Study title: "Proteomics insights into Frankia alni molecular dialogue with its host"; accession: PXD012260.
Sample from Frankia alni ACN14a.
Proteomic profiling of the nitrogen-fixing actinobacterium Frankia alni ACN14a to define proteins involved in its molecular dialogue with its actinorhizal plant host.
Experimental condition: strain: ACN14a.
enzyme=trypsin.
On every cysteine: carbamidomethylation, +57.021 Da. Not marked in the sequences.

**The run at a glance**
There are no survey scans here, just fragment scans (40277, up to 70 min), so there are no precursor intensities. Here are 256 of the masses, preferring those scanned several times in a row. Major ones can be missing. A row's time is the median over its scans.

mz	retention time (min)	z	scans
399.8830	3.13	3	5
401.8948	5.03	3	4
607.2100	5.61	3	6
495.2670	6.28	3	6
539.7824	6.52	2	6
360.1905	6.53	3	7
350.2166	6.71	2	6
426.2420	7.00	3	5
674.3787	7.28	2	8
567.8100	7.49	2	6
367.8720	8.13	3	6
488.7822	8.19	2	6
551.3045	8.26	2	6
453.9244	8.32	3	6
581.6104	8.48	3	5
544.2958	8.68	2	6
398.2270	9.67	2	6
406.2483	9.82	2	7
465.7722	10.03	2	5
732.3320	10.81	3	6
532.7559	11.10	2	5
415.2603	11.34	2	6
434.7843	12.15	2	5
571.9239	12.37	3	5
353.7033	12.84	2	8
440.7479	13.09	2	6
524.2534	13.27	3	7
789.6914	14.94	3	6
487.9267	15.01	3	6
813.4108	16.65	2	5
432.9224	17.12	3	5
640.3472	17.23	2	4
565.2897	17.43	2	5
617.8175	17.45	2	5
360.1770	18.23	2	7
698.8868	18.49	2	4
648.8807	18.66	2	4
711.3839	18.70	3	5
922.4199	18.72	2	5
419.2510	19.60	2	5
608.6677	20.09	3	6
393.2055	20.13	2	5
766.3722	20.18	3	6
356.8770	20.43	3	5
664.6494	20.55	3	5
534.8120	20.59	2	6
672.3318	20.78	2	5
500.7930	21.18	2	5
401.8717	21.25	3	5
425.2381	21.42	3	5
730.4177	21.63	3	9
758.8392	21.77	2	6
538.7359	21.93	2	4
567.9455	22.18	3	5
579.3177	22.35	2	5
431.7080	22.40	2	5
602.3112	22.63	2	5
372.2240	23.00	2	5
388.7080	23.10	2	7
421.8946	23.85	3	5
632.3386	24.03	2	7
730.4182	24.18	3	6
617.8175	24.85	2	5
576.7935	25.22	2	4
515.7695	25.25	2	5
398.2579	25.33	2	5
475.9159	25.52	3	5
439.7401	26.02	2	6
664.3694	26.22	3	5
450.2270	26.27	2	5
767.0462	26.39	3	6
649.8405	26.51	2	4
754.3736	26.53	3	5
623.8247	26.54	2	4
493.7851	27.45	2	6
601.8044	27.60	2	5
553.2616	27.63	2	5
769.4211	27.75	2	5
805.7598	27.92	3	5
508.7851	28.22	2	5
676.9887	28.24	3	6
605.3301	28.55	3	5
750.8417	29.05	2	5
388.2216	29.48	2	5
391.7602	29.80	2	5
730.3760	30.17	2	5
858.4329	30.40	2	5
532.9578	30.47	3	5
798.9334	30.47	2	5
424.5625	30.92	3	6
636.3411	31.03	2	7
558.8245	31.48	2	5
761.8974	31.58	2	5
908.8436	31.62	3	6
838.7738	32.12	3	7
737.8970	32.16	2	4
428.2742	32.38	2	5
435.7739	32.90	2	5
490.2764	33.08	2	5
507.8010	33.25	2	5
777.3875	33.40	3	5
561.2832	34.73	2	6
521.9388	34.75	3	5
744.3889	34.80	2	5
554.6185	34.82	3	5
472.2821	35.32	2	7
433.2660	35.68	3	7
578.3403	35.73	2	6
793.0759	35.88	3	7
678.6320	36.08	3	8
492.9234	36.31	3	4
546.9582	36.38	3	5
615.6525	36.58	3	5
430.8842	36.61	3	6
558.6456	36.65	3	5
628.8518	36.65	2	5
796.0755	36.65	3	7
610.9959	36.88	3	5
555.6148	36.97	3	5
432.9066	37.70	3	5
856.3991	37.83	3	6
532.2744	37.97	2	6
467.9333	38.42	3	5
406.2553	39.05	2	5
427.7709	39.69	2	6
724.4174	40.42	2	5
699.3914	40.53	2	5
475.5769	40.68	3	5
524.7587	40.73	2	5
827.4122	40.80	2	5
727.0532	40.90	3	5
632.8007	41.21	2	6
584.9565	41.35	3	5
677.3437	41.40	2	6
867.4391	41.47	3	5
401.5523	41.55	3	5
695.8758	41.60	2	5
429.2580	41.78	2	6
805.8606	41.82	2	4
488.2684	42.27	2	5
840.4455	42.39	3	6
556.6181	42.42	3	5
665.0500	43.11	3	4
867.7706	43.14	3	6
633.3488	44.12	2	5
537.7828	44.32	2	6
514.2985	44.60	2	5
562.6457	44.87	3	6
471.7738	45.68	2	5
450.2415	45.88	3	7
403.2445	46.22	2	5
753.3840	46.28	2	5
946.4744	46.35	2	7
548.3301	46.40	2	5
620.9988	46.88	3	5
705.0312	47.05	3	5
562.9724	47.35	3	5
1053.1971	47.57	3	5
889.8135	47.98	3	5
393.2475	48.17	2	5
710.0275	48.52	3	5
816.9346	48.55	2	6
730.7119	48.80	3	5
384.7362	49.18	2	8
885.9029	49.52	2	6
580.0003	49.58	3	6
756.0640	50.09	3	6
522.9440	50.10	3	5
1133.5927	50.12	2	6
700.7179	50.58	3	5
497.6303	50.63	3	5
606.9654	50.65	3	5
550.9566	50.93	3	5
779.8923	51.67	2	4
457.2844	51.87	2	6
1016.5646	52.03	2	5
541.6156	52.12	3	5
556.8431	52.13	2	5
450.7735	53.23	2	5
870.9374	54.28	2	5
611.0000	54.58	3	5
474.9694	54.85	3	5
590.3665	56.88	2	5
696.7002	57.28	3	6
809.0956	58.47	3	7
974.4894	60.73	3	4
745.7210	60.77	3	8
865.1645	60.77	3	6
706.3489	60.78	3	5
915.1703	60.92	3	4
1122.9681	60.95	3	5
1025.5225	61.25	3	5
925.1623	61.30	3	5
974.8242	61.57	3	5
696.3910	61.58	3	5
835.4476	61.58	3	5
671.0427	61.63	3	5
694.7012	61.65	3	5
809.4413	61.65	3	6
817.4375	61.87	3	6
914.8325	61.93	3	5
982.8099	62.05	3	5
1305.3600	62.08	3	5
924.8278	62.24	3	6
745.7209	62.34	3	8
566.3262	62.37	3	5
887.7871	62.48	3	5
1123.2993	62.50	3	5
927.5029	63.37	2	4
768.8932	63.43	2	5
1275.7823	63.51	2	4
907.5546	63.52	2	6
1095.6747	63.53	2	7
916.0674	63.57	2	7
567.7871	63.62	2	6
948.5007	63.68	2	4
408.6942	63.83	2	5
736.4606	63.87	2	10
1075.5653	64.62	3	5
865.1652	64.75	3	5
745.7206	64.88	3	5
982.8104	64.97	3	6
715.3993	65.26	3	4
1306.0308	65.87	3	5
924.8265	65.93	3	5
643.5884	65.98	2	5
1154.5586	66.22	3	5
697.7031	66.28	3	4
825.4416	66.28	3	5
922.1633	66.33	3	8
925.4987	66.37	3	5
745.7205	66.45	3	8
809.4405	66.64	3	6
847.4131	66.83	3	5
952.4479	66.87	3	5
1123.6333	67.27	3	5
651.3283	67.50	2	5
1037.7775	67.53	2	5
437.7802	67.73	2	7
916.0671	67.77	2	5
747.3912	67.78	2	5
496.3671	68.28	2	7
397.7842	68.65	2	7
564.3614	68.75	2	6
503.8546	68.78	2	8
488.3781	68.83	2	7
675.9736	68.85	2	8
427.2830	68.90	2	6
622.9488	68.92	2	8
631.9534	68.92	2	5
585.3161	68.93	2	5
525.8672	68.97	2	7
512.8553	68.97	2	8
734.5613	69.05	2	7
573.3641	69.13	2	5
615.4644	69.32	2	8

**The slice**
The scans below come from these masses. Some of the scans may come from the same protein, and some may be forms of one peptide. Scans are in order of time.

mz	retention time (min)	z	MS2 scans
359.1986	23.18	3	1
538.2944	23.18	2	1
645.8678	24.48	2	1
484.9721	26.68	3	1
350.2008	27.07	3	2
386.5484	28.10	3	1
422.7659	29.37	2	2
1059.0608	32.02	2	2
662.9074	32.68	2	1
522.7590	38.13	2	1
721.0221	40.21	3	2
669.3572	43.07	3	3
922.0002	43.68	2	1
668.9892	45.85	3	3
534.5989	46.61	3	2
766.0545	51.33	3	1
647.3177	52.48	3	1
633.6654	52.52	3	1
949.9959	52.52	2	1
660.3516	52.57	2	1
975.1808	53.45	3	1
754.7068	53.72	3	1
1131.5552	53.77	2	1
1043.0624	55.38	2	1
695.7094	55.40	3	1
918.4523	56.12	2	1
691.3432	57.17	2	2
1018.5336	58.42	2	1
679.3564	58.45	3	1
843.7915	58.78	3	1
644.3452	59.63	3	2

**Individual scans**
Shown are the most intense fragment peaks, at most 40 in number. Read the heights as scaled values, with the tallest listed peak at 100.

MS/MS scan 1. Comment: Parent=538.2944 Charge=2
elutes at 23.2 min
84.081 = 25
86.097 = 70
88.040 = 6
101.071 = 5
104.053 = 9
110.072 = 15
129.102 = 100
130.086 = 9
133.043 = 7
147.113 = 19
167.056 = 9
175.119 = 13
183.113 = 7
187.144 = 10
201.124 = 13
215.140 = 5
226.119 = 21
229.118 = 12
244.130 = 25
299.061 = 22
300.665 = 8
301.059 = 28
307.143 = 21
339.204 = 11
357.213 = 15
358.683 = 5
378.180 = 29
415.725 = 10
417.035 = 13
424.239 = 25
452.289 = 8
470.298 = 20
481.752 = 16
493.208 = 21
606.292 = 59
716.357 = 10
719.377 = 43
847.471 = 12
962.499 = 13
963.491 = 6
Explained peaks:
- 147.11: y1 +K
- 307.14: y2 +C
- 378.18: y3 +A
- 493.21: y4 +D
- 606.29: y5 +L
- 719.38: y6 +I
- 847.47: y7 +K
- 424.24: y7++
- 962.50: y8 +D
- 481.75: y8++
- 229.12: b2 +ID
- 357.21: b3 +K
- 470.30: b4 +I
- 129.10: y1-H2O
- 130.09: y1-NH3
- 415.73: y7-NH3++
- 339.20: b3-H2O
- 452.29: b4-H2O
- 201.12: a2
- 244.13: DK internal
- 84.08: imm(K-NH3)
- 86.10: imm(L/I)
- 88.04: imm(D)
- 133.04: imm(C(cam))
Match: IDKILDACK
Estimated probability: 99%

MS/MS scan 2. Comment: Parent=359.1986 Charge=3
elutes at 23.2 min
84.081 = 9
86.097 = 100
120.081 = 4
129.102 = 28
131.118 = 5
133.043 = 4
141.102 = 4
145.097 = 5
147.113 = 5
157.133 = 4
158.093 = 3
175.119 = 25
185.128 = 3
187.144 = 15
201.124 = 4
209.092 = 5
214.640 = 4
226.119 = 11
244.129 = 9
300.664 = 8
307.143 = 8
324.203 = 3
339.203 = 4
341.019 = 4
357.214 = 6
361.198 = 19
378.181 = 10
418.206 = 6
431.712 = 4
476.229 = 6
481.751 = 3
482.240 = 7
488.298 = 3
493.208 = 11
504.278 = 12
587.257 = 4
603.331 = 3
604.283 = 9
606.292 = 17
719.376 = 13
Same neutral mass as scan 1, at another charge and at about the same time. Recurring here: scan 1's b3, y1, y2, y3, y4, y5, y6 and y8++.
Explained peaks:
- 147.11: y1 +K
- 307.14: y2 +C
- 378.18: y3 +A
- 493.21: y4 +D
- 606.29: y5 +L
- 719.38: y6 +I
- 481.75: y8++ +DK
- 357.21: b3 +IDK
- 129.10: y1-H2O
- 339.20: b3-H2O
- 201.12: a2
- 244.13: DK internal
- 84.08: imm(K-NH3)
- 86.10: imm(L/I)
- 133.04: imm(C(cam))
Match: IDKILDACK
Estimated probability: 99%

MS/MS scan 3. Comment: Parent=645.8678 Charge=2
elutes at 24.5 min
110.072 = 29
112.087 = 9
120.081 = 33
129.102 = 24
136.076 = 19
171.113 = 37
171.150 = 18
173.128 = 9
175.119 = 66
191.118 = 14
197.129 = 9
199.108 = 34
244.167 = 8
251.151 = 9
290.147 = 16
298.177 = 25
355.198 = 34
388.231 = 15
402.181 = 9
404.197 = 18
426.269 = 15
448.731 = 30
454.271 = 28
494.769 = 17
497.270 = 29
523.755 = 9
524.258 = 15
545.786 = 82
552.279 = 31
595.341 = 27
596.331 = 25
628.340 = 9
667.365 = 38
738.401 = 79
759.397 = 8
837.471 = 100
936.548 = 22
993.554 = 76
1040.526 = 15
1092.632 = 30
Explained peaks:
- 175.12: y1 +R
- 388.23: y4 +GGV
- 596.33: y6 +AH
- 667.37: y7 +A
- 738.40: y8 +A
- 837.47: y9 +V
- 936.55: y10 +V
- 993.55: y11 +G
- 1092.63: y12 +V
- 595.34: y13++ +P
- 199.11: b2 +TP
- 298.18: b3 +V
- 355.20: b4 +G
- 454.27: b5 +V
- 171.11: a2
- 426.27: a5
- 197.13: PV internal
- 110.07: imm(H)
- 112.09: imm(R-NH3)
Match: TPVGVVAAAHGGVR
Estimated probability: 99%

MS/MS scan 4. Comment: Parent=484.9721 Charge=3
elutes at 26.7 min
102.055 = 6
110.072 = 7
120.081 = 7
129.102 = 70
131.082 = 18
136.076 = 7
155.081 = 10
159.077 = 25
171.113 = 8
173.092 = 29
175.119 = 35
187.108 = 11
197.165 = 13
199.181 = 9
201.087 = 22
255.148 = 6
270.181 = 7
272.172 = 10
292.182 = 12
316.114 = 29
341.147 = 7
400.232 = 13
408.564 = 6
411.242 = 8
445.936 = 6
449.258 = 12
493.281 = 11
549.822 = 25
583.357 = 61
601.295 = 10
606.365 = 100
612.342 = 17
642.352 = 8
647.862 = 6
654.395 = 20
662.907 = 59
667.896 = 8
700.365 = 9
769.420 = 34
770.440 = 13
Explained peaks:
- 175.12: y1 +R
- 493.28: y9++
- 549.82: y10++ +I
- 606.37: y11++ +L
- 662.91: y12++ +I
- 654.40: y12-NH3++
- 102.06: imm(E)
Match: KILIANRGEIAVR
Estimated probability: 90%

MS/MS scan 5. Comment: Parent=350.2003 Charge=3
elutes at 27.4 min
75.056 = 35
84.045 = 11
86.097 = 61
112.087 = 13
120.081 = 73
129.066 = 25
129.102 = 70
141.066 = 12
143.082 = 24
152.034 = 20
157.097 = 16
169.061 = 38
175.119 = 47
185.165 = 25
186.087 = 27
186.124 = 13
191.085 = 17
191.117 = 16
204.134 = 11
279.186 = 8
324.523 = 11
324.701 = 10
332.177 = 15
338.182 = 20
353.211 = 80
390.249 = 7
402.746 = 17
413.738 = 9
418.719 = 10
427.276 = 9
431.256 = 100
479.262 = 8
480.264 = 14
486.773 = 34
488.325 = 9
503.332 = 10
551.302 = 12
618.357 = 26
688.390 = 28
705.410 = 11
Explained peaks:
- 175.12: y1 +R
- 390.25: y3 +SK
- 503.33: y4 +L
- 618.36: y5 +D
- 418.72: y7++ +SM
- 185.17: a2
- 86.10: imm(L/I)
- 112.09: imm(R-NH3)
Match: LVSMDLSKR
Estimated probability: 99%

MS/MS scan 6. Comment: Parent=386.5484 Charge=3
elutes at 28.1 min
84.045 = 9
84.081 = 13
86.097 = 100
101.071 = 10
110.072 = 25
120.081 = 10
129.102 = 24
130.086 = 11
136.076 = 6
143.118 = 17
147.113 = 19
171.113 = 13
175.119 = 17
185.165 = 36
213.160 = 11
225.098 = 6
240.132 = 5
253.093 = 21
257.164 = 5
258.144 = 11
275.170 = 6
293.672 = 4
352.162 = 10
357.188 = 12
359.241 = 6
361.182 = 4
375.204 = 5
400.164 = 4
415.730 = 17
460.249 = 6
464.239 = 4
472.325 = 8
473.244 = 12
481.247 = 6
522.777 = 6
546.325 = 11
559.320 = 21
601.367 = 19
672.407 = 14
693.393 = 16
Explained peaks:
- 147.11: y1 +K
- 275.17: y2 +Q
- 546.33: y5 +GTL
- 693.39: y6 +F
- 415.73: y7++ +H
- 473.24: y8++ +D
- 522.78: y9++ +V
- 213.16: b2 +LV
- 129.10: y1-H2O
- 130.09: y1-NH3
- 258.14: y2-NH3
- 464.24: y8-H2O++
- 185.17: a2
- 225.10: DH-CO internal
- 253.09: DH internal
- 352.16: VDH internal
- 400.16: DHF internal
- 84.05: imm(Q-NH3)
- 84.08: imm(K-NH3)
- 86.10: imm(L/I)
- 101.07: imm(Q)
- 110.07: imm(H)
- 120.08: imm(F)
Match: LVDHFGTLQK
Estimated probability: 99%
Further peaks fit a co-eluting peptide: VAEILAR, 2+, precursor 386.24. Ions: b2 171.11, y1 175.12, y3 359.24, y4 472.33, y5 601.37, y6 672.41

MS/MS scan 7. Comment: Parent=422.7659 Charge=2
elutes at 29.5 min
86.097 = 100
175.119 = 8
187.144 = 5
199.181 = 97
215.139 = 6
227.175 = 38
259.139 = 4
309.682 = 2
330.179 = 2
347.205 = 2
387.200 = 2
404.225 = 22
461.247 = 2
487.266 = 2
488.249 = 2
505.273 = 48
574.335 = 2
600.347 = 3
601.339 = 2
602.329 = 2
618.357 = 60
Explained peaks:
- 175.12: y1 +R
- 347.21: y3 +AT
- 404.23: y4 +G
- 505.27: y5 +T
- 618.36: y6 +I
- 309.68: y6++
- 227.18: b2 +LI
- 259.14: y2-NH3
- 330.18: y3-NH3
- 387.20: y4-NH3
- 487.27: y5-H2O
- 488.25: y5-NH3
- 600.35: y6-H2O
- 199.18: a2
- 187.14: IT-CO internal
- 215.14: IT internal
- 86.10: imm(L/I)
Match: LIITGATR
Estimated probability: 99%

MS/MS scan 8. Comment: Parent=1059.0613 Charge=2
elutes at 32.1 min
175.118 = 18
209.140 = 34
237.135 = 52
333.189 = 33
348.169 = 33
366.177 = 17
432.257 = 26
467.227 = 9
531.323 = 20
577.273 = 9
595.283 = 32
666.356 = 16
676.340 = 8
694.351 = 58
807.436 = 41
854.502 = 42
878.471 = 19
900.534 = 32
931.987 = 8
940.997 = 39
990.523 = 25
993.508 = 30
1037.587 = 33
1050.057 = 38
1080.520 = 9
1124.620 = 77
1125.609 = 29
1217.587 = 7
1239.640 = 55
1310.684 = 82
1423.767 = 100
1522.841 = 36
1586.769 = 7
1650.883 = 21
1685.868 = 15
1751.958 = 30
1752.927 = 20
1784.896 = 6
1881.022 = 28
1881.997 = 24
Explained peaks:
- 175.12: y1 +R
- 333.19: y3 +GT
- 432.26: y4 +V
- 531.32: y5 +V
- 900.53: y9
- 1037.59: y10 +H
- 1124.62: y11 +S
- 1239.64: y12 +D
- 1310.68: y13 +A
- 1423.77: y14 +L
- 1522.84: y15 +V
- 1650.88: y16 +Q
- 1751.96: y17 +T
- 941.00: y18++ +E
- 990.52: y19++ +V
- 237.14: b2 +HV
- 366.18: b3 +E
- 467.23: b4 +T
- 595.28: b5 +Q
- 694.35: b6 +V
- 807.44: b7 +L
- 878.47: b8 +A
- 993.51: b9 +D
- 1080.52: b10 +S
- 1217.59: b11 +H
- 1586.77: b15
- 1685.87: b16 +V
- 1784.90: b17 +V
- 931.99: y18-H2O++
- 348.17: b3-H2O
- 577.27: b5-H2O
- 676.34: b6-H2O
- 209.14: a2
- 666.36: a6
- 1050.06: precursor-H2O++
Match: HVETQVLADSHGNVVVVGTR
Estimated probability: 99%

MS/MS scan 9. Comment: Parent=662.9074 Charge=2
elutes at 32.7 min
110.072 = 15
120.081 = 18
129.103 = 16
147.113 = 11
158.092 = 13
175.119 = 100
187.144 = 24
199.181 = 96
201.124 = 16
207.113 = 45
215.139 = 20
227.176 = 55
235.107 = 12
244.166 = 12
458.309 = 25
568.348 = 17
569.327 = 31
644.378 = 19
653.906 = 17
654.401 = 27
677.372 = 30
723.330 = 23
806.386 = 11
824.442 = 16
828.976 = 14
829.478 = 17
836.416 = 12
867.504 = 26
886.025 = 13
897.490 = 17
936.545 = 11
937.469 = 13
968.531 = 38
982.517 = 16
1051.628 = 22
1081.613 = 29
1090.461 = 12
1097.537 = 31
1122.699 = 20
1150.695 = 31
Explained peaks:
- 175.12: y1 +R
- 458.31: y4 +IAV
- 644.38: y6 +GE
- 227.18: b2 +IL
- 867.50: b8
- 1051.63: b10 +IA
- 1150.70: b11 +V
- 158.09: y1-NH3
- 897.49: y8-NH3
- 968.53: y9-NH3
- 1081.61: y10-NH3
- 199.18: a2
- 1122.70: a11
- 653.91: precursor-H2O++
Match: ILIANRGEIAVR
Estimated probability: 90%

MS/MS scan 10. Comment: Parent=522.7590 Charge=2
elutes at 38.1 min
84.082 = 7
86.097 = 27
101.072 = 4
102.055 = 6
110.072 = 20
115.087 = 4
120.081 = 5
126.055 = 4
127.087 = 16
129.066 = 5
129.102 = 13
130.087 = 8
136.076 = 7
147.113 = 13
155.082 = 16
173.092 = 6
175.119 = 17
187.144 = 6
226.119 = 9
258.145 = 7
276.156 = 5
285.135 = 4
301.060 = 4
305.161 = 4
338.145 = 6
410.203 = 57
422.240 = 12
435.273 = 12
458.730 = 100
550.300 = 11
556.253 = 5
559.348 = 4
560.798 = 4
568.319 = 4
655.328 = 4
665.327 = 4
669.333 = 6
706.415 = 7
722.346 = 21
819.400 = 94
Explained peaks:
- 175.12: y1 +R
- 435.27: y3 +IF
- 550.30: y4 +D
- 665.33: y5 +D
- 722.35: y6 +G
- 819.40: y7 +P
- 410.20: y7++
- 458.73: y8++ +P
- 129.07: b2 +AG
- 226.12: b3 +P
- 305.16: b4-H2O
- 101.07: a2
- 127.09: GP-CO internal
- 155.08: GP internal
- 86.10: imm(L/I)
- 120.08: imm(F)
Match: AGPPGDDIFR
Estimated probability: 99%

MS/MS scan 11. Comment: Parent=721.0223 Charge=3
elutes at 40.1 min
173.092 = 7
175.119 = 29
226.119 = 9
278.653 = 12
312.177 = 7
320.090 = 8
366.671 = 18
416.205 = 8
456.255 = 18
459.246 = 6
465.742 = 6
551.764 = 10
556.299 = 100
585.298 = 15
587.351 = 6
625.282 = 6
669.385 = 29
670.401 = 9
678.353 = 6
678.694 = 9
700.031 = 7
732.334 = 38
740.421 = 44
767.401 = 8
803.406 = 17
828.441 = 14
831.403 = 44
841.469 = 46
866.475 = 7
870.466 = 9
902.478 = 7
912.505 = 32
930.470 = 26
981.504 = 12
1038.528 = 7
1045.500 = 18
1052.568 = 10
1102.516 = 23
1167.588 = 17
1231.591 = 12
Explained peaks:
- 175.12: y1 +R
- 312.18: y2 +H
- 459.25: y3 +F
- 556.30: y4 +P
- 278.65: y4++
- 669.39: y5 +L
- 740.42: y6 +A
- 841.47: y7 +T
- 912.51: y8 +A
- 1231.59: y11 +DGM[Oxidation]
- 456.26: b4
- 585.30: b5 +E
- 732.33: b6 +M[Oxidation]
- 366.67: b6++
- 831.40: b7 +V
- 416.21: b7++
- 930.47: b8 +V
- 465.74: b8++
- 1045.50: b9 +D
- 1102.52: b10 +G
- 551.76: b10++
- 625.28: b11++ +M[Oxidation]
- 1052.57: y10-CH4SO
- 1167.59: y11-CH4SO
- 767.40: b7-CH4SO
- 866.48: b8-CH4SO
- 981.50: b9-CH4SO
- 1038.53: b10-CH4SO
- 803.41: a7
- 902.48: a8
- 173.09: AT internal
- 320.09: DGM[Oxidation] internal
Match: RALDEM[Oxidation]VVDGM[Oxidation]ATALPFHR
Estimated probability: 99%

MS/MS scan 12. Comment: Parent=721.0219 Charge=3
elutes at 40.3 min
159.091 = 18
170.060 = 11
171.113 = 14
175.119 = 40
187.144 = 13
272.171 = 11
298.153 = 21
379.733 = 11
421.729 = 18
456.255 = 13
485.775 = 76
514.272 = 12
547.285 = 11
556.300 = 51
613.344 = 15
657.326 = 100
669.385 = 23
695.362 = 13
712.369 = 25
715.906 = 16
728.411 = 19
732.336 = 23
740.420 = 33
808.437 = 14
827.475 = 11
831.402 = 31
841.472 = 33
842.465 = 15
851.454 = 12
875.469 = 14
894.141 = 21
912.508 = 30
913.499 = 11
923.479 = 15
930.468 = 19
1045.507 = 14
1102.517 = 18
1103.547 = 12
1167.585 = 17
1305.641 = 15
Same precursor as scan 11 and at about the same time. Shared peaks include that scan's b9, b10, y1, y4, y5, y6, y7 and y8.
Explained peaks:
- 175.12: y1 +R
- 556.30: y4 +PFH
- 669.39: y5 +L
- 740.42: y6 +A
- 841.47: y7 +T
- 912.51: y8 +A
- 456.26: b4
- 732.34: b6 +EM[Oxidation]
- 831.40: b7 +V
- 930.47: b8 +V
- 1045.51: b9 +D
- 1102.52: b10 +G
- 1167.59: y11-CH4SO
- 657.33: y12-NH3++
Match: RALDEM[Oxidation]VVDGM[Oxidation]ATALPFHR
Estimated probability: 99%

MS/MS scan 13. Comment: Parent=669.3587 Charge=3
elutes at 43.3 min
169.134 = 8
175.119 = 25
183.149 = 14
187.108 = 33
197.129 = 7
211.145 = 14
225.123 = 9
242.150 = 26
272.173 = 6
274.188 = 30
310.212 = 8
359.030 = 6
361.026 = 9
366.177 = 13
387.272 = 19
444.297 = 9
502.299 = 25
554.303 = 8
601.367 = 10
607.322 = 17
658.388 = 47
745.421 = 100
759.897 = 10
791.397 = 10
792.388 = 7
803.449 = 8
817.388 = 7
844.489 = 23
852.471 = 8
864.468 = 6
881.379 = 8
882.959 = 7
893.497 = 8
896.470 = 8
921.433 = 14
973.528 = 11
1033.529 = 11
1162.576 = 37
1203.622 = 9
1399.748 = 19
Explained peaks:
- 175.12: y1 +R
- 274.19: y2 +V
- 387.27: y3 +L
- 502.30: y4 +D
- 601.37: y5 +V
- 658.39: y6 +G
- 745.42: y7 +S
- 844.49: y8 +V
- 973.53: y9 +E
- 1203.62: y11 +TE
- 1399.75: y13 +PV
- 882.96: y16++ +VEH
- 242.15: b2 +LQ
- 607.32: b5 +VEH
- 803.45: b7 +PV
- 1033.53: b9 +TE
- 1162.58: b10 +E
- 759.90: y14-H2O++
- 225.12: b2-NH3
- 169.13: PV-CO internal
- 187.11: VS internal
- 197.13: PV internal
- 366.18: VEH internal
Match: LQVEHPVTEEVSGVDLVR
Estimated probability: 99%

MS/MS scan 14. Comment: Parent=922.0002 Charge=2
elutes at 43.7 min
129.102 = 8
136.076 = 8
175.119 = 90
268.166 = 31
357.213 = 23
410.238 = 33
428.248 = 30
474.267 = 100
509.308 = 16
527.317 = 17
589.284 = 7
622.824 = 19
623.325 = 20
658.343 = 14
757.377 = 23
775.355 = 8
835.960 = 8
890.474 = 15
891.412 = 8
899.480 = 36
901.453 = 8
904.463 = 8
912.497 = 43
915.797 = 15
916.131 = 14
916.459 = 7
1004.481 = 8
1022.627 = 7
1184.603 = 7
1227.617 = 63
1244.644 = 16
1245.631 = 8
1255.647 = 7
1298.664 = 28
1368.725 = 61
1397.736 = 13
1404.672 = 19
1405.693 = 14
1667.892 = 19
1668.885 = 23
Explained peaks:
- 175.12: y1 +R
- 474.27: y4 +GLE
- 1244.64: y11
- 622.82: y11++
- 658.34: y12++ +A
- 357.21: b4
- 428.25: b5 +A
- 527.32: b6 +V
- 1368.73: b14
- 1667.89: b17 +GLE
- 1227.62: y11-NH3
- 1298.66: y12-NH3
- 268.17: b3-H2O
- 410.24: b5-H2O
- 509.31: b6-H2O
- 912.50: precursor-H2O++
- 623.33: y11++ isotope
- 1668.89: b17 isotope
Match: ATLAAVAPGTPFRDGLER selected as M+1
Estimated probability: 90%

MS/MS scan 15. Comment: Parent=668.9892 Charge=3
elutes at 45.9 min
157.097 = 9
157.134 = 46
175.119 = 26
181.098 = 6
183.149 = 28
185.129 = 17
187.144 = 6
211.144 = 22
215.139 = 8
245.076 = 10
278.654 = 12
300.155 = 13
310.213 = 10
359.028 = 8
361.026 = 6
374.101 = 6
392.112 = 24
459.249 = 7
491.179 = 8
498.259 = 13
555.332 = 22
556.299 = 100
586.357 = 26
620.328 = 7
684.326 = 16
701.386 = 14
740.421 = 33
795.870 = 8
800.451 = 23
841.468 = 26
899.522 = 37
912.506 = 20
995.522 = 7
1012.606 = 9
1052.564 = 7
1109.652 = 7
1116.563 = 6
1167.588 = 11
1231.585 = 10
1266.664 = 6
Compared with scan 12, this peptide measures about 156.10 Da lighter. Recurring here: that scan's y1, y4, y6, y7 and y8. Shifted by that mass: that scan's b4 to 300.16 (b3 here).
Explained peaks:
- 175.12: y1 +R
- 459.25: y3 +FH
- 556.30: y4 +P
- 278.65: y4++
- 740.42: y6 +AL
- 841.47: y7 +T
- 912.51: y8 +A
- 1116.56: y10 +GM[Oxidation]
- 1231.59: y11 +D
- 185.13: b2 +AL
- 300.16: b3 +D
- 1052.56: y10-CH4SO
- 1167.59: y11-CH4SO
- 1266.66: y12-CH4SO
- 157.13: a2
- 183.15: LP-CO internal
- 211.14: LP internal
- 245.08: DE internal
- 374.10: DEM[Oxidation]-H2O internal
- 392.11: DEM[Oxidation] internal
- 491.18: DEM[Oxidation]V internal
Match: ALDEM[Oxidation]VVDGM[Oxidation]ATALPFHR
Estimated probability: 99%

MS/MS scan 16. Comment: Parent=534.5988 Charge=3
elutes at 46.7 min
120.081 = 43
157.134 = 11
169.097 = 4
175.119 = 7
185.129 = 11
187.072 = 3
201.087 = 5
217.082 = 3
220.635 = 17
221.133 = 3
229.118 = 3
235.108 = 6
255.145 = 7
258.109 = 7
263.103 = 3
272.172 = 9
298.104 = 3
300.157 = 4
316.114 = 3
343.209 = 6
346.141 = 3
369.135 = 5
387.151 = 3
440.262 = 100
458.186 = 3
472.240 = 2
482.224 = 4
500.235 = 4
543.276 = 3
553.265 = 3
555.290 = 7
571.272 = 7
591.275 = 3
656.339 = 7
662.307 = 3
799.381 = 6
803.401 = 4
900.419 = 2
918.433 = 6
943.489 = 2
Explained peaks:
- 175.12: y1 +R
- 272.17: y2 +P
- 343.21: y3 +A
- 440.26: y4 +P
- 220.64: y4++
- 555.29: y5 +D
- 656.34: y6 +T
- 803.40: y7 +F
- 918.43: y8 +D
- 185.13: b2 +IA
- 500.24: b5 +EGE
- 571.27: b6 +A
- 799.38: b8 +LD
- 255.15: y2-NH3
- 900.42: y8-H2O
- 482.22: b5-H2O
- 553.27: b6-H2O
- 157.13: a2
- 472.24: a5
- 543.28: a6
- 169.10: PA internal
- 187.07: EG internal
- 201.09: AE internal
- 217.08: TD internal
- 229.12: LD internal
- 235.11: DF-CO internal
- 258.11: AEG internal
- 263.10: DF internal
- 298.10: EGE-H2O internal
- 300.16: ALD internal
- 316.11: EGE internal
- 387.15: AEGE internal
- 120.08: imm(F)
Match: IAEGEALDFTDPAPR
Estimated probability: 99%

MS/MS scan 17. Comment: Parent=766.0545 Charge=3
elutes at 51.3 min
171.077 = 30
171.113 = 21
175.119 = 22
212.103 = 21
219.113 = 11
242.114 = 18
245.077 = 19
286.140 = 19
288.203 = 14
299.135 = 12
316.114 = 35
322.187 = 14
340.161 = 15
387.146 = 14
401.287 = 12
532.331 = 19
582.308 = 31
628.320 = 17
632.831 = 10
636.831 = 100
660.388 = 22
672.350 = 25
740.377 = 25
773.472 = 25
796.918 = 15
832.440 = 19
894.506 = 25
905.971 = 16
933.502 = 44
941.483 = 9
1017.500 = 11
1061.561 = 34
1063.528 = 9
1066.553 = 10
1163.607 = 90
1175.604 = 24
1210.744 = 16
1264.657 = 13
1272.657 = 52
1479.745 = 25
Explained peaks:
- 894.51: y7
- 1066.55: y9 +GD
- 1163.61: y10 +P
- 582.31: y10++
- 1264.66: y11 +T
- 632.83: y11++
- 1479.75: y14 +GGT
- 740.38: y14++
- 796.92: y15++ +L
- 832.44: y16++ +A
- 905.97: y17++ +F
- 941.48: y18++ +A
- 1063.53: y20++ +DE
- 171.11: b2 +VA
- 286.14: b3 +D
- 316.11: ADE internal
Match: VADEAFALGGTTPGDSYLRIDK
Estimated probability: 99%

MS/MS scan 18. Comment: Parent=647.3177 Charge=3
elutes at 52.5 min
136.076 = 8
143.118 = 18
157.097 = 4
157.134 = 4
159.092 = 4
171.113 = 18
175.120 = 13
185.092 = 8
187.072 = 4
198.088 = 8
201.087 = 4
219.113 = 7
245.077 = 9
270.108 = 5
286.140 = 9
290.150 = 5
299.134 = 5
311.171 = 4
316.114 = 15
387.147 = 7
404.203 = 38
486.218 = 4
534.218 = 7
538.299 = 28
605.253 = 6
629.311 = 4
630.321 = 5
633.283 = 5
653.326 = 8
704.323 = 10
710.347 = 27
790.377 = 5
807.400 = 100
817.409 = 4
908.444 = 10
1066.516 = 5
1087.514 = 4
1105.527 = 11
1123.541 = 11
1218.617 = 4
Against scan 17, this peptide measures about 356.21 Da lighter. Recurring here: scan 17's b2 and b3. Moved by the same mass, divided by the ion's charge: scan 17's y7 to 538.30 (y4 here), y9 to 710.35 (y6 here), y10 to 807.40 (y7 here), y10++ to 404.20 (y7++ here), y11 to 908.44 (y8 here).
Explained peaks:
- 175.12: y1 +R
- 538.30: y4 +SYL
- 653.33: y5 +D
- 710.35: y6 +G
- 807.40: y7 +P
- 404.20: y7++
- 908.44: y8 +T
- 1066.52: y10 +GT
- 1123.54: y11 +G
- 171.11: b2 +VA
- 286.14: b3 +D
- 486.22: b5 +EA
- 633.28: b6 +F
- 704.32: b7 +A
- 817.41: b8 +L
- 790.38: y7-NH3
- 1105.53: y11-H2O
- 1218.62: y12-H2O
- 143.12: a2
- 187.07: AD internal
- 201.09: EA internal
- 219.11: AF internal
- 245.08: DE internal
- 270.11: PGD internal
- 290.15: AFA internal
- 316.11: ADE internal
- 136.08: imm(Y)
Match: VADEAFALGGTTPGDSYLR
Estimated probability: 99%

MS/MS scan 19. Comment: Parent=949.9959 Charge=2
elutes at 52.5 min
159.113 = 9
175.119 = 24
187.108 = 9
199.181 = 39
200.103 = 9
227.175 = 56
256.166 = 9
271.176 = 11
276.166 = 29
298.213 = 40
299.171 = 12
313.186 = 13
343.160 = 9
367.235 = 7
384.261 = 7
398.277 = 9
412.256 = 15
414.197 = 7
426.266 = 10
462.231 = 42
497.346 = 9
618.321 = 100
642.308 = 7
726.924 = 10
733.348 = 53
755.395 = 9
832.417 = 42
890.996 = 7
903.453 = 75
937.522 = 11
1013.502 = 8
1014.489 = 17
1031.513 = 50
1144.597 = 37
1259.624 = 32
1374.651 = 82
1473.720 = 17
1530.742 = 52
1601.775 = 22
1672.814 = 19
Explained peaks:
- 175.12: y1 +R
- 276.17: y2 +T
- 462.23: y4 +GE
- 618.32: y6 +GV
- 733.35: y7 +D
- 832.42: y8 +V
- 903.45: y9 +A
- 1031.51: y10 +Q
- 1144.60: y11 +L
- 1259.62: y12 +D
- 1374.65: y13 +D
- 1473.72: y14 +V
- 1530.74: y15 +G
- 1601.78: y16 +A
- 1672.81: y17 +A
- 227.18: b2 +LL
- 298.21: b3 +A
- 755.40: b8
- 1013.50: y10-H2O
- 1014.49: y10-NH3
- 199.18: a2
- 200.10: QA internal
- 256.17: LAA internal
- 299.17: QAV internal
- 313.19: LQA internal
- 343.16: AGVD internal
- 412.26: LQAV internal
- 414.20: QAVD internal
Match: LLAAGVDDLQAVDGVGETR
Estimated probability: 99%

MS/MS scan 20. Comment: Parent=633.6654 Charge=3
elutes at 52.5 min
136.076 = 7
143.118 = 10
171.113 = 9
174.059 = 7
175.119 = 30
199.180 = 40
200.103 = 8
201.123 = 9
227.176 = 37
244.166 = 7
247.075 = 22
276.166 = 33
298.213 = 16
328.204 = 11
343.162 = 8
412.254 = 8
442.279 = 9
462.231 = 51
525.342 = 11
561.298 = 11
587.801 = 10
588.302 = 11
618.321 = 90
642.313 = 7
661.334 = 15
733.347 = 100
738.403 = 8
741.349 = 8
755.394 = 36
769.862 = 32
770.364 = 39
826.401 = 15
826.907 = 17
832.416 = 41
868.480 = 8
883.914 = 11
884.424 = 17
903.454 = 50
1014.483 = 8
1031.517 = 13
Same neutral mass as scan 19, at another charge and at about the same time. The peaks in common include that scan's y1, y2, y4, y6, y7, y8, y9 and y10.
Explained peaks:
- 175.12: y1 +R
- 276.17: y2 +T
- 462.23: y4 +GE
- 561.30: y5 +V
- 618.32: y6 +G
- 733.35: y7 +D
- 832.42: y8 +V
- 903.45: y9 +A
- 1031.52: y10 +Q
- 227.18: b2 +LL
- 298.21: b3 +A
- 525.34: b6 +AGV
- 755.39: b8 +DD
- 868.48: b9 +L
- 1014.48: y10-NH3
- 199.18: a2
- 143.12: AV-CO internal
- 171.11: AV internal
- 200.10: QA internal
- 343.16: AGVD internal
- 412.25: LQAV internal
Match: LLAAGVDDLQAVDGVGETR
Estimated probability: 99%

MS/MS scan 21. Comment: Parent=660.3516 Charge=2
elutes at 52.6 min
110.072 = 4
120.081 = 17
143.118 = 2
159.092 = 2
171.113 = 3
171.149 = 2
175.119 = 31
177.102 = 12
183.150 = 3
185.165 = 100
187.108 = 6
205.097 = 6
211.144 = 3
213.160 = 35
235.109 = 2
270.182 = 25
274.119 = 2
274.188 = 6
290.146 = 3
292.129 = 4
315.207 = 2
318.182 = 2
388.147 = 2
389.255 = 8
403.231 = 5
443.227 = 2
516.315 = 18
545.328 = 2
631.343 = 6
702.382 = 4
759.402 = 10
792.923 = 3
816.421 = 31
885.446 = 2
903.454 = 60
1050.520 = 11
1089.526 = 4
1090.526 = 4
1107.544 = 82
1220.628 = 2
Explained peaks:
- 175.12: y1 +R
- 290.15: y2 +D
- 403.23: y3 +L
- 516.32: y4 +I
- 631.34: y5 +D
- 702.38: y6 +A
- 759.40: y7 +G
- 816.42: y8 +G
- 903.45: y9 +S
- 1050.52: y10 +F
- 1107.54: y11 +G
- 1220.63: y12 +I
- 213.16: b2 +VI
- 270.18: b3 +G
- 885.45: y9-H2O
- 443.23: y9-H2O++
- 1089.53: y11-H2O
- 1090.53: y11-NH3
- 185.17: a2
- 143.12: IG-CO internal
- 171.11: IG internal
- 177.10: GF-CO internal
- 205.10: GF internal
- 235.11: FS internal
- 274.12: GFS-H2O internal
- 292.13: GFS internal
- 318.18: IGF internal
- 120.08: imm(F)
Match: VIGFSGGADILDR
Estimated probability: 99%

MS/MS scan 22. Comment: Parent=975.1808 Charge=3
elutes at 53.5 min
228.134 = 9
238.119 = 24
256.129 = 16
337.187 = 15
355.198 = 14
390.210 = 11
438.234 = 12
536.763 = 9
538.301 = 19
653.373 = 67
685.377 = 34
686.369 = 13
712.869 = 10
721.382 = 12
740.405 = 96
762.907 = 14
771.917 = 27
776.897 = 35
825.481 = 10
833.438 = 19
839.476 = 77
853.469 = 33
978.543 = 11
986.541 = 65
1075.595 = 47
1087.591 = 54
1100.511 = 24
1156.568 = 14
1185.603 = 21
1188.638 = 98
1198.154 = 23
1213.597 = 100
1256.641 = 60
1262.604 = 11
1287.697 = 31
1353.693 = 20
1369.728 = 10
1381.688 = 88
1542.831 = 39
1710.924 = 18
Explained peaks:
- 653.37: y7
- 740.41: y8 +S
- 839.48: y9 +V
- 986.54: y10 +F
- 1087.59: y11 +T
- 1188.64: y12 +T
- 1287.70: y13 +V
- 1542.83: y16 +PGT
- 771.92: y16++
- 1710.92: y18 +PA
- 1198.15: y24++
- 228.13: b2 +IN
- 1100.51: b10
- 1213.60: b11 +L
- 1381.69: b13 +PA
- 686.37: y14-NH3++
- 762.91: y16-H2O++
- 1185.60: a11
- 1353.69: a13
- 238.12: PGT-H2O internal
- 256.13: PGT internal
- 355.20: PGTV internal
- 685.38: PGRNFL internal
Match: INGEDPGRNFLPAPGTVTTFVSPAGPGVR
Estimated probability: 90%

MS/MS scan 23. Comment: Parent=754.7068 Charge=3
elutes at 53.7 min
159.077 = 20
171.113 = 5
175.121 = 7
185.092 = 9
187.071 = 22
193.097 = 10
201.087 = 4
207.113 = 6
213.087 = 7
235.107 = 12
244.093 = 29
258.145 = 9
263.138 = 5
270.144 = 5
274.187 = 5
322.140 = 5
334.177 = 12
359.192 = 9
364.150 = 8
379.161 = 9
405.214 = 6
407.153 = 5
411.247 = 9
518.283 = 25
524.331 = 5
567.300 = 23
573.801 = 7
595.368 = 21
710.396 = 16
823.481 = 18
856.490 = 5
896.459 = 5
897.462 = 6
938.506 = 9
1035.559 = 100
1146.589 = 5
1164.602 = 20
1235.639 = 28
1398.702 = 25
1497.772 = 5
Explained peaks:
- 175.12: y1 +R
- 274.19: y2 +V
- 411.25: y3 +H
- 524.33: y4 +L
- 595.37: y5 +A
- 710.40: y6 +D
- 823.48: y7 +I
- 938.51: y8 +D
- 1035.56: y9 +P
- 518.28: y9++
- 1164.60: y10 +E
- 1235.64: y11 +A
- 1398.70: y12 +Y
- 1497.77: y13 +V
- 187.07: b2 +DA
- 244.09: b3 +G
- 407.15: b4 +Y
- 1146.59: y10-H2O
- 573.80: y10-H2O++
- 159.08: a2
- 379.16: a4
- 171.11: VA internal
- 185.09: PD-CO internal
- 201.09: AE internal
- 207.11: YA-CO internal
- 213.09: PD internal
- 235.11: YA internal
- 258.15: SVA internal
- 263.14: VY internal
- 322.14: GYT internal
- 334.18: AVY internal
- 359.19: TSVA internal
- 364.15: YAE internal
- 405.21: AVYA internal
Match: DAGYTSVAVYAEPDIDALHVR
Estimated probability: 99%

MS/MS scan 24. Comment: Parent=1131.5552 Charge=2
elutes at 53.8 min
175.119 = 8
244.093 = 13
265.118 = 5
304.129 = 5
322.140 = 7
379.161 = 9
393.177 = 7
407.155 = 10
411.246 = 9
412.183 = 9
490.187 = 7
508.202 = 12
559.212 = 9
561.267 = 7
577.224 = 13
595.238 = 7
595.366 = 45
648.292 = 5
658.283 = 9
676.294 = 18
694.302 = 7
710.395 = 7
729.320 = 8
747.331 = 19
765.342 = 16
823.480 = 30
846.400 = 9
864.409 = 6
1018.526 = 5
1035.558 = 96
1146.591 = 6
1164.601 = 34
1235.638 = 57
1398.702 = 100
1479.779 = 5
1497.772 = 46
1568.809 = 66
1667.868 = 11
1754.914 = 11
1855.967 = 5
Same neutral mass as scan 23, in a different charge state and at about the same time. Shared peaks include that scan's y5, y6, y7, y9, y10, y11, y12 and y13.
Explained peaks:
- 175.12: y1 +R
- 411.25: y3 +HV
- 595.37: y5 +AL
- 710.40: y6 +D
- 823.48: y7 +I
- 1035.56: y9 +PD
- 1164.60: y10 +E
- 1235.64: y11 +A
- 1398.70: y12 +Y
- 1497.77: y13 +V
- 1568.81: y14 +A
- 1667.87: y15 +V
- 1754.91: y16 +S
- 1855.97: y17 +T
- 244.09: b3 +DAG
- 407.16: b4 +Y
- 508.20: b5 +T
- 595.24: b6 +S
- 694.30: b7 +V
- 765.34: b8 +A
- 864.41: b9 +V
- 1018.53: y9-NH3
- 1146.59: y10-H2O
- 577.22: b6-H2O
- 676.29: b7-H2O
- 747.33: b8-H2O
- 846.40: b9-H2O
- 379.16: a4
- 265.12: YT internal
- 304.13: GYT-H2O internal
- 322.14: GYT internal
- 393.18: AGYT internal
Match: DAGYTSVAVYAEPDIDALHVR
Estimated probability: 99%

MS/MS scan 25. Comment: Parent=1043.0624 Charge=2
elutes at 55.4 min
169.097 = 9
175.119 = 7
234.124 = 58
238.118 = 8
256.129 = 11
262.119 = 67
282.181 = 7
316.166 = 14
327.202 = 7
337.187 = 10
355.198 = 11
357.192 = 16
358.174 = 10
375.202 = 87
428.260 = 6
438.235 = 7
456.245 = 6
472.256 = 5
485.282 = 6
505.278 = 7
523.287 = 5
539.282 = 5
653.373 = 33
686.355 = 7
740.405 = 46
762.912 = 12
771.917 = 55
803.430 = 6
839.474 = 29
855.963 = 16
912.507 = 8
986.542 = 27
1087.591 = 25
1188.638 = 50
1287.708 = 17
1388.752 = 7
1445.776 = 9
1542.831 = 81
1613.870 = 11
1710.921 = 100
Compared with scan 22, this peptide measures about 838.41 Da lighter. Shared peaks include that scan's y9, y10, y11, y12, y13, y16, y16++ and y18.
Explained peaks:
- 175.12: y1 +R
- 428.26: y4 +PGV
- 485.28: y5 +G
- 653.37: y7 +PA
- 740.41: y8 +S
- 839.47: y9 +V
- 986.54: y10 +F
- 1087.59: y11 +T
- 1188.64: y12 +T
- 1287.71: y13 +V
- 1388.75: y14 +T
- 1445.78: y15 +G
- 1542.83: y16 +P
- 771.92: y16++
- 1613.87: y17 +A
- 1710.92: y18 +P
- 855.96: y18++
- 912.51: y19++ +L
- 262.12: b2 +NF
- 375.20: b3 +L
- 472.26: b4 +P
- 762.91: y16-H2O++
- 357.19: b3-H2O
- 358.17: b3-NH3
- 234.12: a2
- 169.10: PA internal
- 238.12: PGT-H2O internal
- 256.13: PGT internal
- 282.18: LPA internal
- 355.20: PGTV internal
- 456.25: PGTVT internal
- 523.29: PAPGTV internal
Match: NFLPAPGTVTTFVSPAGPGVR
Estimated probability: 99%

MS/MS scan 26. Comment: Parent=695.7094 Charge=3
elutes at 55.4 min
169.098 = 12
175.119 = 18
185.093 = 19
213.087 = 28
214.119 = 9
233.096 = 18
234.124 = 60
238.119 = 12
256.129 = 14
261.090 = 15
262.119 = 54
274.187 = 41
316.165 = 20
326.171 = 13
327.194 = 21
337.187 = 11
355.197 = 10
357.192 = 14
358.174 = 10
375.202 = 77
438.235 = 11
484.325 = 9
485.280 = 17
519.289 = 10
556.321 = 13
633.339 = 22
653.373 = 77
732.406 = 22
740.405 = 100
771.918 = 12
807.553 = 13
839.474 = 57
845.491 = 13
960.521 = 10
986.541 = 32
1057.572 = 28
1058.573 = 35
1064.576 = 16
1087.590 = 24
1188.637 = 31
The same neutral mass as scan 25, in a different charge state and at about the same time. Shared peaks include that scan's y5, y7, y8, y9, y10, y11, y12 and y16++.
Explained peaks:
- 175.12: y1 +R
- 274.19: y2 +V
- 485.28: y5 +GPG
- 556.32: y6 +A
- 653.37: y7 +P
- 327.19: y7++
- 740.41: y8 +S
- 839.47: y9 +V
- 986.54: y10 +F
- 1087.59: y11 +T
- 1188.64: y12 +T
- 771.92: y16++
- 262.12: b2 +NF
- 375.20: b3 +L
- 357.19: b3-H2O
- 358.17: b3-NH3
- 234.12: a2
- 169.10: PA internal
- 185.09: SP internal
- 238.12: PGT-H2O internal
- 256.13: PGT internal
- 355.20: PGTV internal
Match: NFLPAPGTVTTFVSPAGPGVR
Estimated probability: 99%
Further peaks fit a co-eluting peptide: EMAPDIVLMDVR, 2+, precursor 694.85. Ions: b2 261.09, y5 633.34, y6 732.41, y7 845.49, y8 960.52, y9 1057.57

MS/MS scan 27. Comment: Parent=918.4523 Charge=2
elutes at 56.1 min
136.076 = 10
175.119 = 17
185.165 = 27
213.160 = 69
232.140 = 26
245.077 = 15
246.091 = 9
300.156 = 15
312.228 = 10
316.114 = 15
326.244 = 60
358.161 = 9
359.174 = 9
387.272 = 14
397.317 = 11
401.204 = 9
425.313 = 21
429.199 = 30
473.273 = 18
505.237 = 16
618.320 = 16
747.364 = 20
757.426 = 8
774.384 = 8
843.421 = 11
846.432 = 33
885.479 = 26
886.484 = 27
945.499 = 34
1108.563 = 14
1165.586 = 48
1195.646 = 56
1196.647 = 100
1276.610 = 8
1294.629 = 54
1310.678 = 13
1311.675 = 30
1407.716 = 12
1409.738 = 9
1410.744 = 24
Explained peaks:
- 175.12: y1 +R
- 232.14: y2 +G
- 505.24: y5 +GTD
- 618.32: y6 +L
- 747.36: y7 +E
- 846.43: y8 +V
- 945.50: y9 +V
- 1108.56: y10 +Y
- 1165.59: y11 +G
- 1294.63: y12 +E
- 1407.72: y13 +I
- 300.16: b3 +IAD
- 429.20: b4 +E
- 1276.61: y12-H2O
- 401.20: a4
- 316.11: ADE internal
- 358.16: DEI internal
- 136.08: imm(Y)
Match: IADEIEGYVVELGTDGR
Estimated probability: 99%

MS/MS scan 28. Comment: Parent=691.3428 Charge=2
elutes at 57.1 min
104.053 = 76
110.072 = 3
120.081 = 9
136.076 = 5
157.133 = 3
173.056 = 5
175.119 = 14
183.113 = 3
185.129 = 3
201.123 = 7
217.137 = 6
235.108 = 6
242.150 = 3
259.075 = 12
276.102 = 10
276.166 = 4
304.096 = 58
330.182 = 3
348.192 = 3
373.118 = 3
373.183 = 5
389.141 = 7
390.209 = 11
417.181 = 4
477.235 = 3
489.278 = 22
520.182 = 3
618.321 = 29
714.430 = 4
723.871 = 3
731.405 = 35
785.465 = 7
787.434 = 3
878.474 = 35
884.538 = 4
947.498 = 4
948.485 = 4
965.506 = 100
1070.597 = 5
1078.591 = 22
Explained peaks:
- 175.12: y1 +R
- 276.17: y2 +T
- 390.21: y3 +N
- 489.28: y4 +V
- 618.32: y5 +E
- 731.41: y6 +L
- 878.47: y7 +F
- 965.51: y8 +S
- 1078.59: y9 +I
- 173.06: b2 +DG
- 304.10: b3 +M
- 417.18: b4 +I
- 373.18: y3-NH3
- 947.50: y8-H2O
- 948.49: y8-NH3
- 276.10: a3
- 183.11: IS-H2O internal
- 201.12: IS internal
- 235.11: SF internal
- 330.18: ISF-H2O internal
- 348.19: ISF internal
- 477.24: SFLE internal
- 104.05: imm(M)
- 120.08: imm(F)
Match: DGMISFLEVNTR
Estimated probability: 99%

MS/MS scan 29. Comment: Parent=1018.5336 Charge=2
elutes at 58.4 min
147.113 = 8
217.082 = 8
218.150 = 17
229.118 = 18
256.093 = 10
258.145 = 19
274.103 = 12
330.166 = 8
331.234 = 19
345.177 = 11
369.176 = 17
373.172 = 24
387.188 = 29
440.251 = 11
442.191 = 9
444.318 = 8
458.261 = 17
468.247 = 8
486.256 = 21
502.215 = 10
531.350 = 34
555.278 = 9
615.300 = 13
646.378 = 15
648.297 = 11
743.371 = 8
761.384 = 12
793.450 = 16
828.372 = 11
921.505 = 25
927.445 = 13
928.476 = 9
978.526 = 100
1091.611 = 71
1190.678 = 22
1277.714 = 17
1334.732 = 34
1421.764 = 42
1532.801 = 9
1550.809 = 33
Explained peaks:
- 147.11: y1 +K
- 218.15: y2 +A
- 331.23: y3 +L
- 444.32: y4 +L
- 531.35: y5 +S
- 646.38: y6 +D
- 793.45: y7 +F
- 921.51: y9 +GA
- 978.53: y10 +G
- 1091.61: y11 +I
- 1190.68: y12 +V
- 1277.71: y13 +S
- 1334.73: y14 +G
- 1421.76: y15 +S
- 1550.81: y16 +E
- 229.12: b2 +LD
- 330.17: b3 +T
- 387.19: b4 +G
- 486.26: b5 +V
- 615.30: b6 +E
- 1532.80: y16-H2O
- 369.18: b4-H2O
- 468.25: b5-H2O
- 828.37: b9-H2O
- 927.45: b10-H2O
- 458.26: a5
- 217.08: DT internal
- 256.09: DTG-H2O internal
- 258.15: TGV internal
- 274.10: DTG internal
- 373.17: DTGV internal
Match: LDTGVESGSVIGGAFDSLLAK
Estimated probability: 99%

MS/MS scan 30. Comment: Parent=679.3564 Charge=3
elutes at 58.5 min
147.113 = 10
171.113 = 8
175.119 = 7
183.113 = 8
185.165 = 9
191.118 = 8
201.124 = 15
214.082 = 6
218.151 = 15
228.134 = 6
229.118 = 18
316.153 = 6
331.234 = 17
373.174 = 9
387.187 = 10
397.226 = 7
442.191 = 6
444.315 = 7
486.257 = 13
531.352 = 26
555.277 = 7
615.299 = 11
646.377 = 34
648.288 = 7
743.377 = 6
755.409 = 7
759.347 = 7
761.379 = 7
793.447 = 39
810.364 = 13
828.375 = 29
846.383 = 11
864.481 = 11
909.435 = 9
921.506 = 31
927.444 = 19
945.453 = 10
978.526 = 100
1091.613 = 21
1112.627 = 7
The same neutral mass as scan 29, in a different charge state and at about the same time. Recurring here: that scan's y3, y4, y5, y6, y7, y9, y10 and y11.
Explained peaks:
- 147.11: y1 +K
- 218.15: y2 +A
- 331.23: y3 +L
- 444.32: y4 +L
- 531.35: y5 +S
- 646.38: y6 +D
- 793.45: y7 +F
- 397.23: y7++
- 864.48: y8 +A
- 921.51: y9 +G
- 978.53: y10 +G
- 1091.61: y11 +I
- 229.12: b2 +LD
- 387.19: b4 +TG
- 486.26: b5 +V
- 615.30: b6 +E
- 759.35: b8 +SG
- 846.38: b9 +S
- 945.45: b10 +V
- 828.38: b9-H2O
- 927.44: b10-H2O
- 201.12: a2
- 171.11: IG internal
- 228.13: IGG internal
- 316.15: VES internal
- 373.17: DTGV internal
Match: LDTGVESGSVIGGAFDSLLAK
Estimated probability: 99%

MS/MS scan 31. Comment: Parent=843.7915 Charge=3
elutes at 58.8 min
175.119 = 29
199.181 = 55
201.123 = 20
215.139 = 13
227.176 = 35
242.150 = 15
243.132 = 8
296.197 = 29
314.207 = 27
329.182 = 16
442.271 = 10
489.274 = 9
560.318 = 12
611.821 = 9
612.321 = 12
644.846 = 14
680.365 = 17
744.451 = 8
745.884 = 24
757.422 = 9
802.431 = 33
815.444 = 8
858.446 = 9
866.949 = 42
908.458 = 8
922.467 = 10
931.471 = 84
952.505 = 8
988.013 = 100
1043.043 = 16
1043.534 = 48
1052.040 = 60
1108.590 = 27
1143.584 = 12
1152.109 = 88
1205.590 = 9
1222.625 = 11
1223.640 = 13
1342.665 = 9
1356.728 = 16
Explained peaks:
- 175.12: y1 +R
- 644.85: y11++
- 680.37: y12++ +A
- 745.88: y13++ +M
- 802.43: y14++ +L
- 866.95: y15++ +E
- 931.47: y16++ +E
- 988.01: y17++ +L
- 1052.04: y18++ +Q
- 1108.59: y19++ +L
- 1152.11: y20++ +S
- 227.18: b2 +LL
- 314.21: b3 +S
- 922.47: y16-H2O++
- 1043.04: y18-H2O++
- 1043.53: y18-NH3++
- 1143.58: y20-NH3++
- 296.20: b3-H2O
- 199.18: a2
- 201.12: LS internal
- 215.14: LT internal
- 242.15: LQ internal
- 243.13: LE internal
- 329.18: SLQ internal
Match: LLSLQLEELMAGVETERELTVR
Estimated probability: 99%

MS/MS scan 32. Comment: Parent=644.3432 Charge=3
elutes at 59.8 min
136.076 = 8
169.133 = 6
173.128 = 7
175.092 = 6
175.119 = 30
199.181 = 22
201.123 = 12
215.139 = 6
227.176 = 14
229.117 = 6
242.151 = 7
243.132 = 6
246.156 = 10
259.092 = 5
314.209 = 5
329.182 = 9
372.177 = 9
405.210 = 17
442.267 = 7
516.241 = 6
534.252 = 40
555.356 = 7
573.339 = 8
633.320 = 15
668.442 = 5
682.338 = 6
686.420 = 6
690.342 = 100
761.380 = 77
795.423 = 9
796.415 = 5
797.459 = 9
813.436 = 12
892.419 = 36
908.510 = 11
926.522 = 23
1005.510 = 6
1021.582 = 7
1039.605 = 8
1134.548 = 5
Relative to scan 31, this peptide measures about 598.34 Da lighter. Recurring here: that scan's b2, b3 and y1.
Explained peaks:
- 175.12: y1 +R
- 405.21: y3 +TE
- 534.25: y4 +E
- 633.32: y5 +V
- 690.34: y6 +G
- 761.38: y7 +A
- 892.42: y8 +M
- 1005.51: y9 +L
- 1134.55: y10 +E
- 227.18: b2 +LL
- 314.21: b3 +S
- 555.36: b5 +LQ
- 926.52: b8 +LEE
- 1039.61: b9 +L
- 516.24: y4-H2O
- 908.51: b8-H2O
- 199.18: a2
- 173.13: LS-CO internal
- 201.12: LS internal
- 215.14: LE-CO internal
- 229.12: VE internal
- 242.15: LQ internal
- 243.13: LE internal
- 259.09: EE internal
- 329.18: SLQ internal
- 372.18: LEE internal
- 442.27: LSLQ internal
Match: LLSLQLEELMAGVETER
Estimated probability: 99%

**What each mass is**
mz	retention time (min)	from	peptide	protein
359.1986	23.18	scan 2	IDKILDACK	accC
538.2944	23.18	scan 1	IDKILDACK	accC
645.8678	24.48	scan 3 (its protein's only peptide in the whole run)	TPVGVVAAAHGGVR	Nonspecific lipid-transfer protein (Q0RG70) (rests on one peptide)
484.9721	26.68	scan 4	KILIANRGEIAVR	accC
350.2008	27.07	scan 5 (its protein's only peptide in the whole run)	LVSMDLSKR	Nudix hydrolase domain-containing protein (Q0RP69) (rests on one peptide)
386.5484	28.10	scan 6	LVDHFGTLQK	disA
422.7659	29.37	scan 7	LIITGATR	accC
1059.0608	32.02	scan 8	HVETQVLADSHGNVVVVGTR	accC
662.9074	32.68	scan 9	ILIANRGEIAVR	accC
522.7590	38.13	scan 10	AGPPGDDIFR	disA
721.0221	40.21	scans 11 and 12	RALDEM[Oxidation]VVDGM[Oxidation]ATALPFHR	accC
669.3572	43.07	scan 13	LQVEHPVTEEVSGVDLVR	accC
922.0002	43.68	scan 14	ATLAAVAPGTPFRDGLER selected as M+1	disA
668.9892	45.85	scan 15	ALDEM[Oxidation]VVDGM[Oxidation]ATALPFHR	accC
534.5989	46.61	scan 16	IAEGEALDFTDPAPR	accC
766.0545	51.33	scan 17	VADEAFALGGTTPGDSYLRIDK	accC
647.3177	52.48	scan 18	VADEAFALGGTTPGDSYLR	accC
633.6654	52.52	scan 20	LLAAGVDDLQAVDGVGETR	disA
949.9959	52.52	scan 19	LLAAGVDDLQAVDGVGETR	disA
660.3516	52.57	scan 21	VIGFSGGADILDR	disA
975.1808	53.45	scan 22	INGEDPGRNFLPAPGTVTTFVSPAGPGVR	accC
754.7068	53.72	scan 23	DAGYTSVAVYAEPDIDALHVR	accC
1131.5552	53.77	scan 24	DAGYTSVAVYAEPDIDALHVR	accC
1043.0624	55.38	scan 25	NFLPAPGTVTTFVSPAGPGVR	accC
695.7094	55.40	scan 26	NFLPAPGTVTTFVSPAGPGVR	accC
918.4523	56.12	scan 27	IADEIEGYVVELGTDGR	disA
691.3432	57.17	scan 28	DGMISFLEVNTR	accC
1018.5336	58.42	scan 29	LDTGVESGSVIGGAFDSLLAK	accC
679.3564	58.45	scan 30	LDTGVESGSVIGGAFDSLLAK	accC
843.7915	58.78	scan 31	LLSLQLEELMAGVETERELTVR	disA
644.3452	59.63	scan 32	LLSLQLEELMAGVETER	disA

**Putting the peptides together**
- Scans 1, 2, 4, 7, 8, 9, 11, 12, 13, 15, 16, 17, 18, 22, 23, 24, 25, 26, 28, 29 and 30: 16 peptides of biotin carboxylase (accC, Q0RRE8). These scans cover residues 3-15, 22-70, 207-226, 280-309, 314-328, 336-393 and 402-420 of its 586 residues.
- Scans 6, 10, 14, 19, 20, 21, 27, 31 and 32: 8 peptides of DNA integrity scanning protein DisA (disA, Q0RBN2). These scans cover residues 2-29, 200-238, 274-286 and 310-338 of its 359 residues.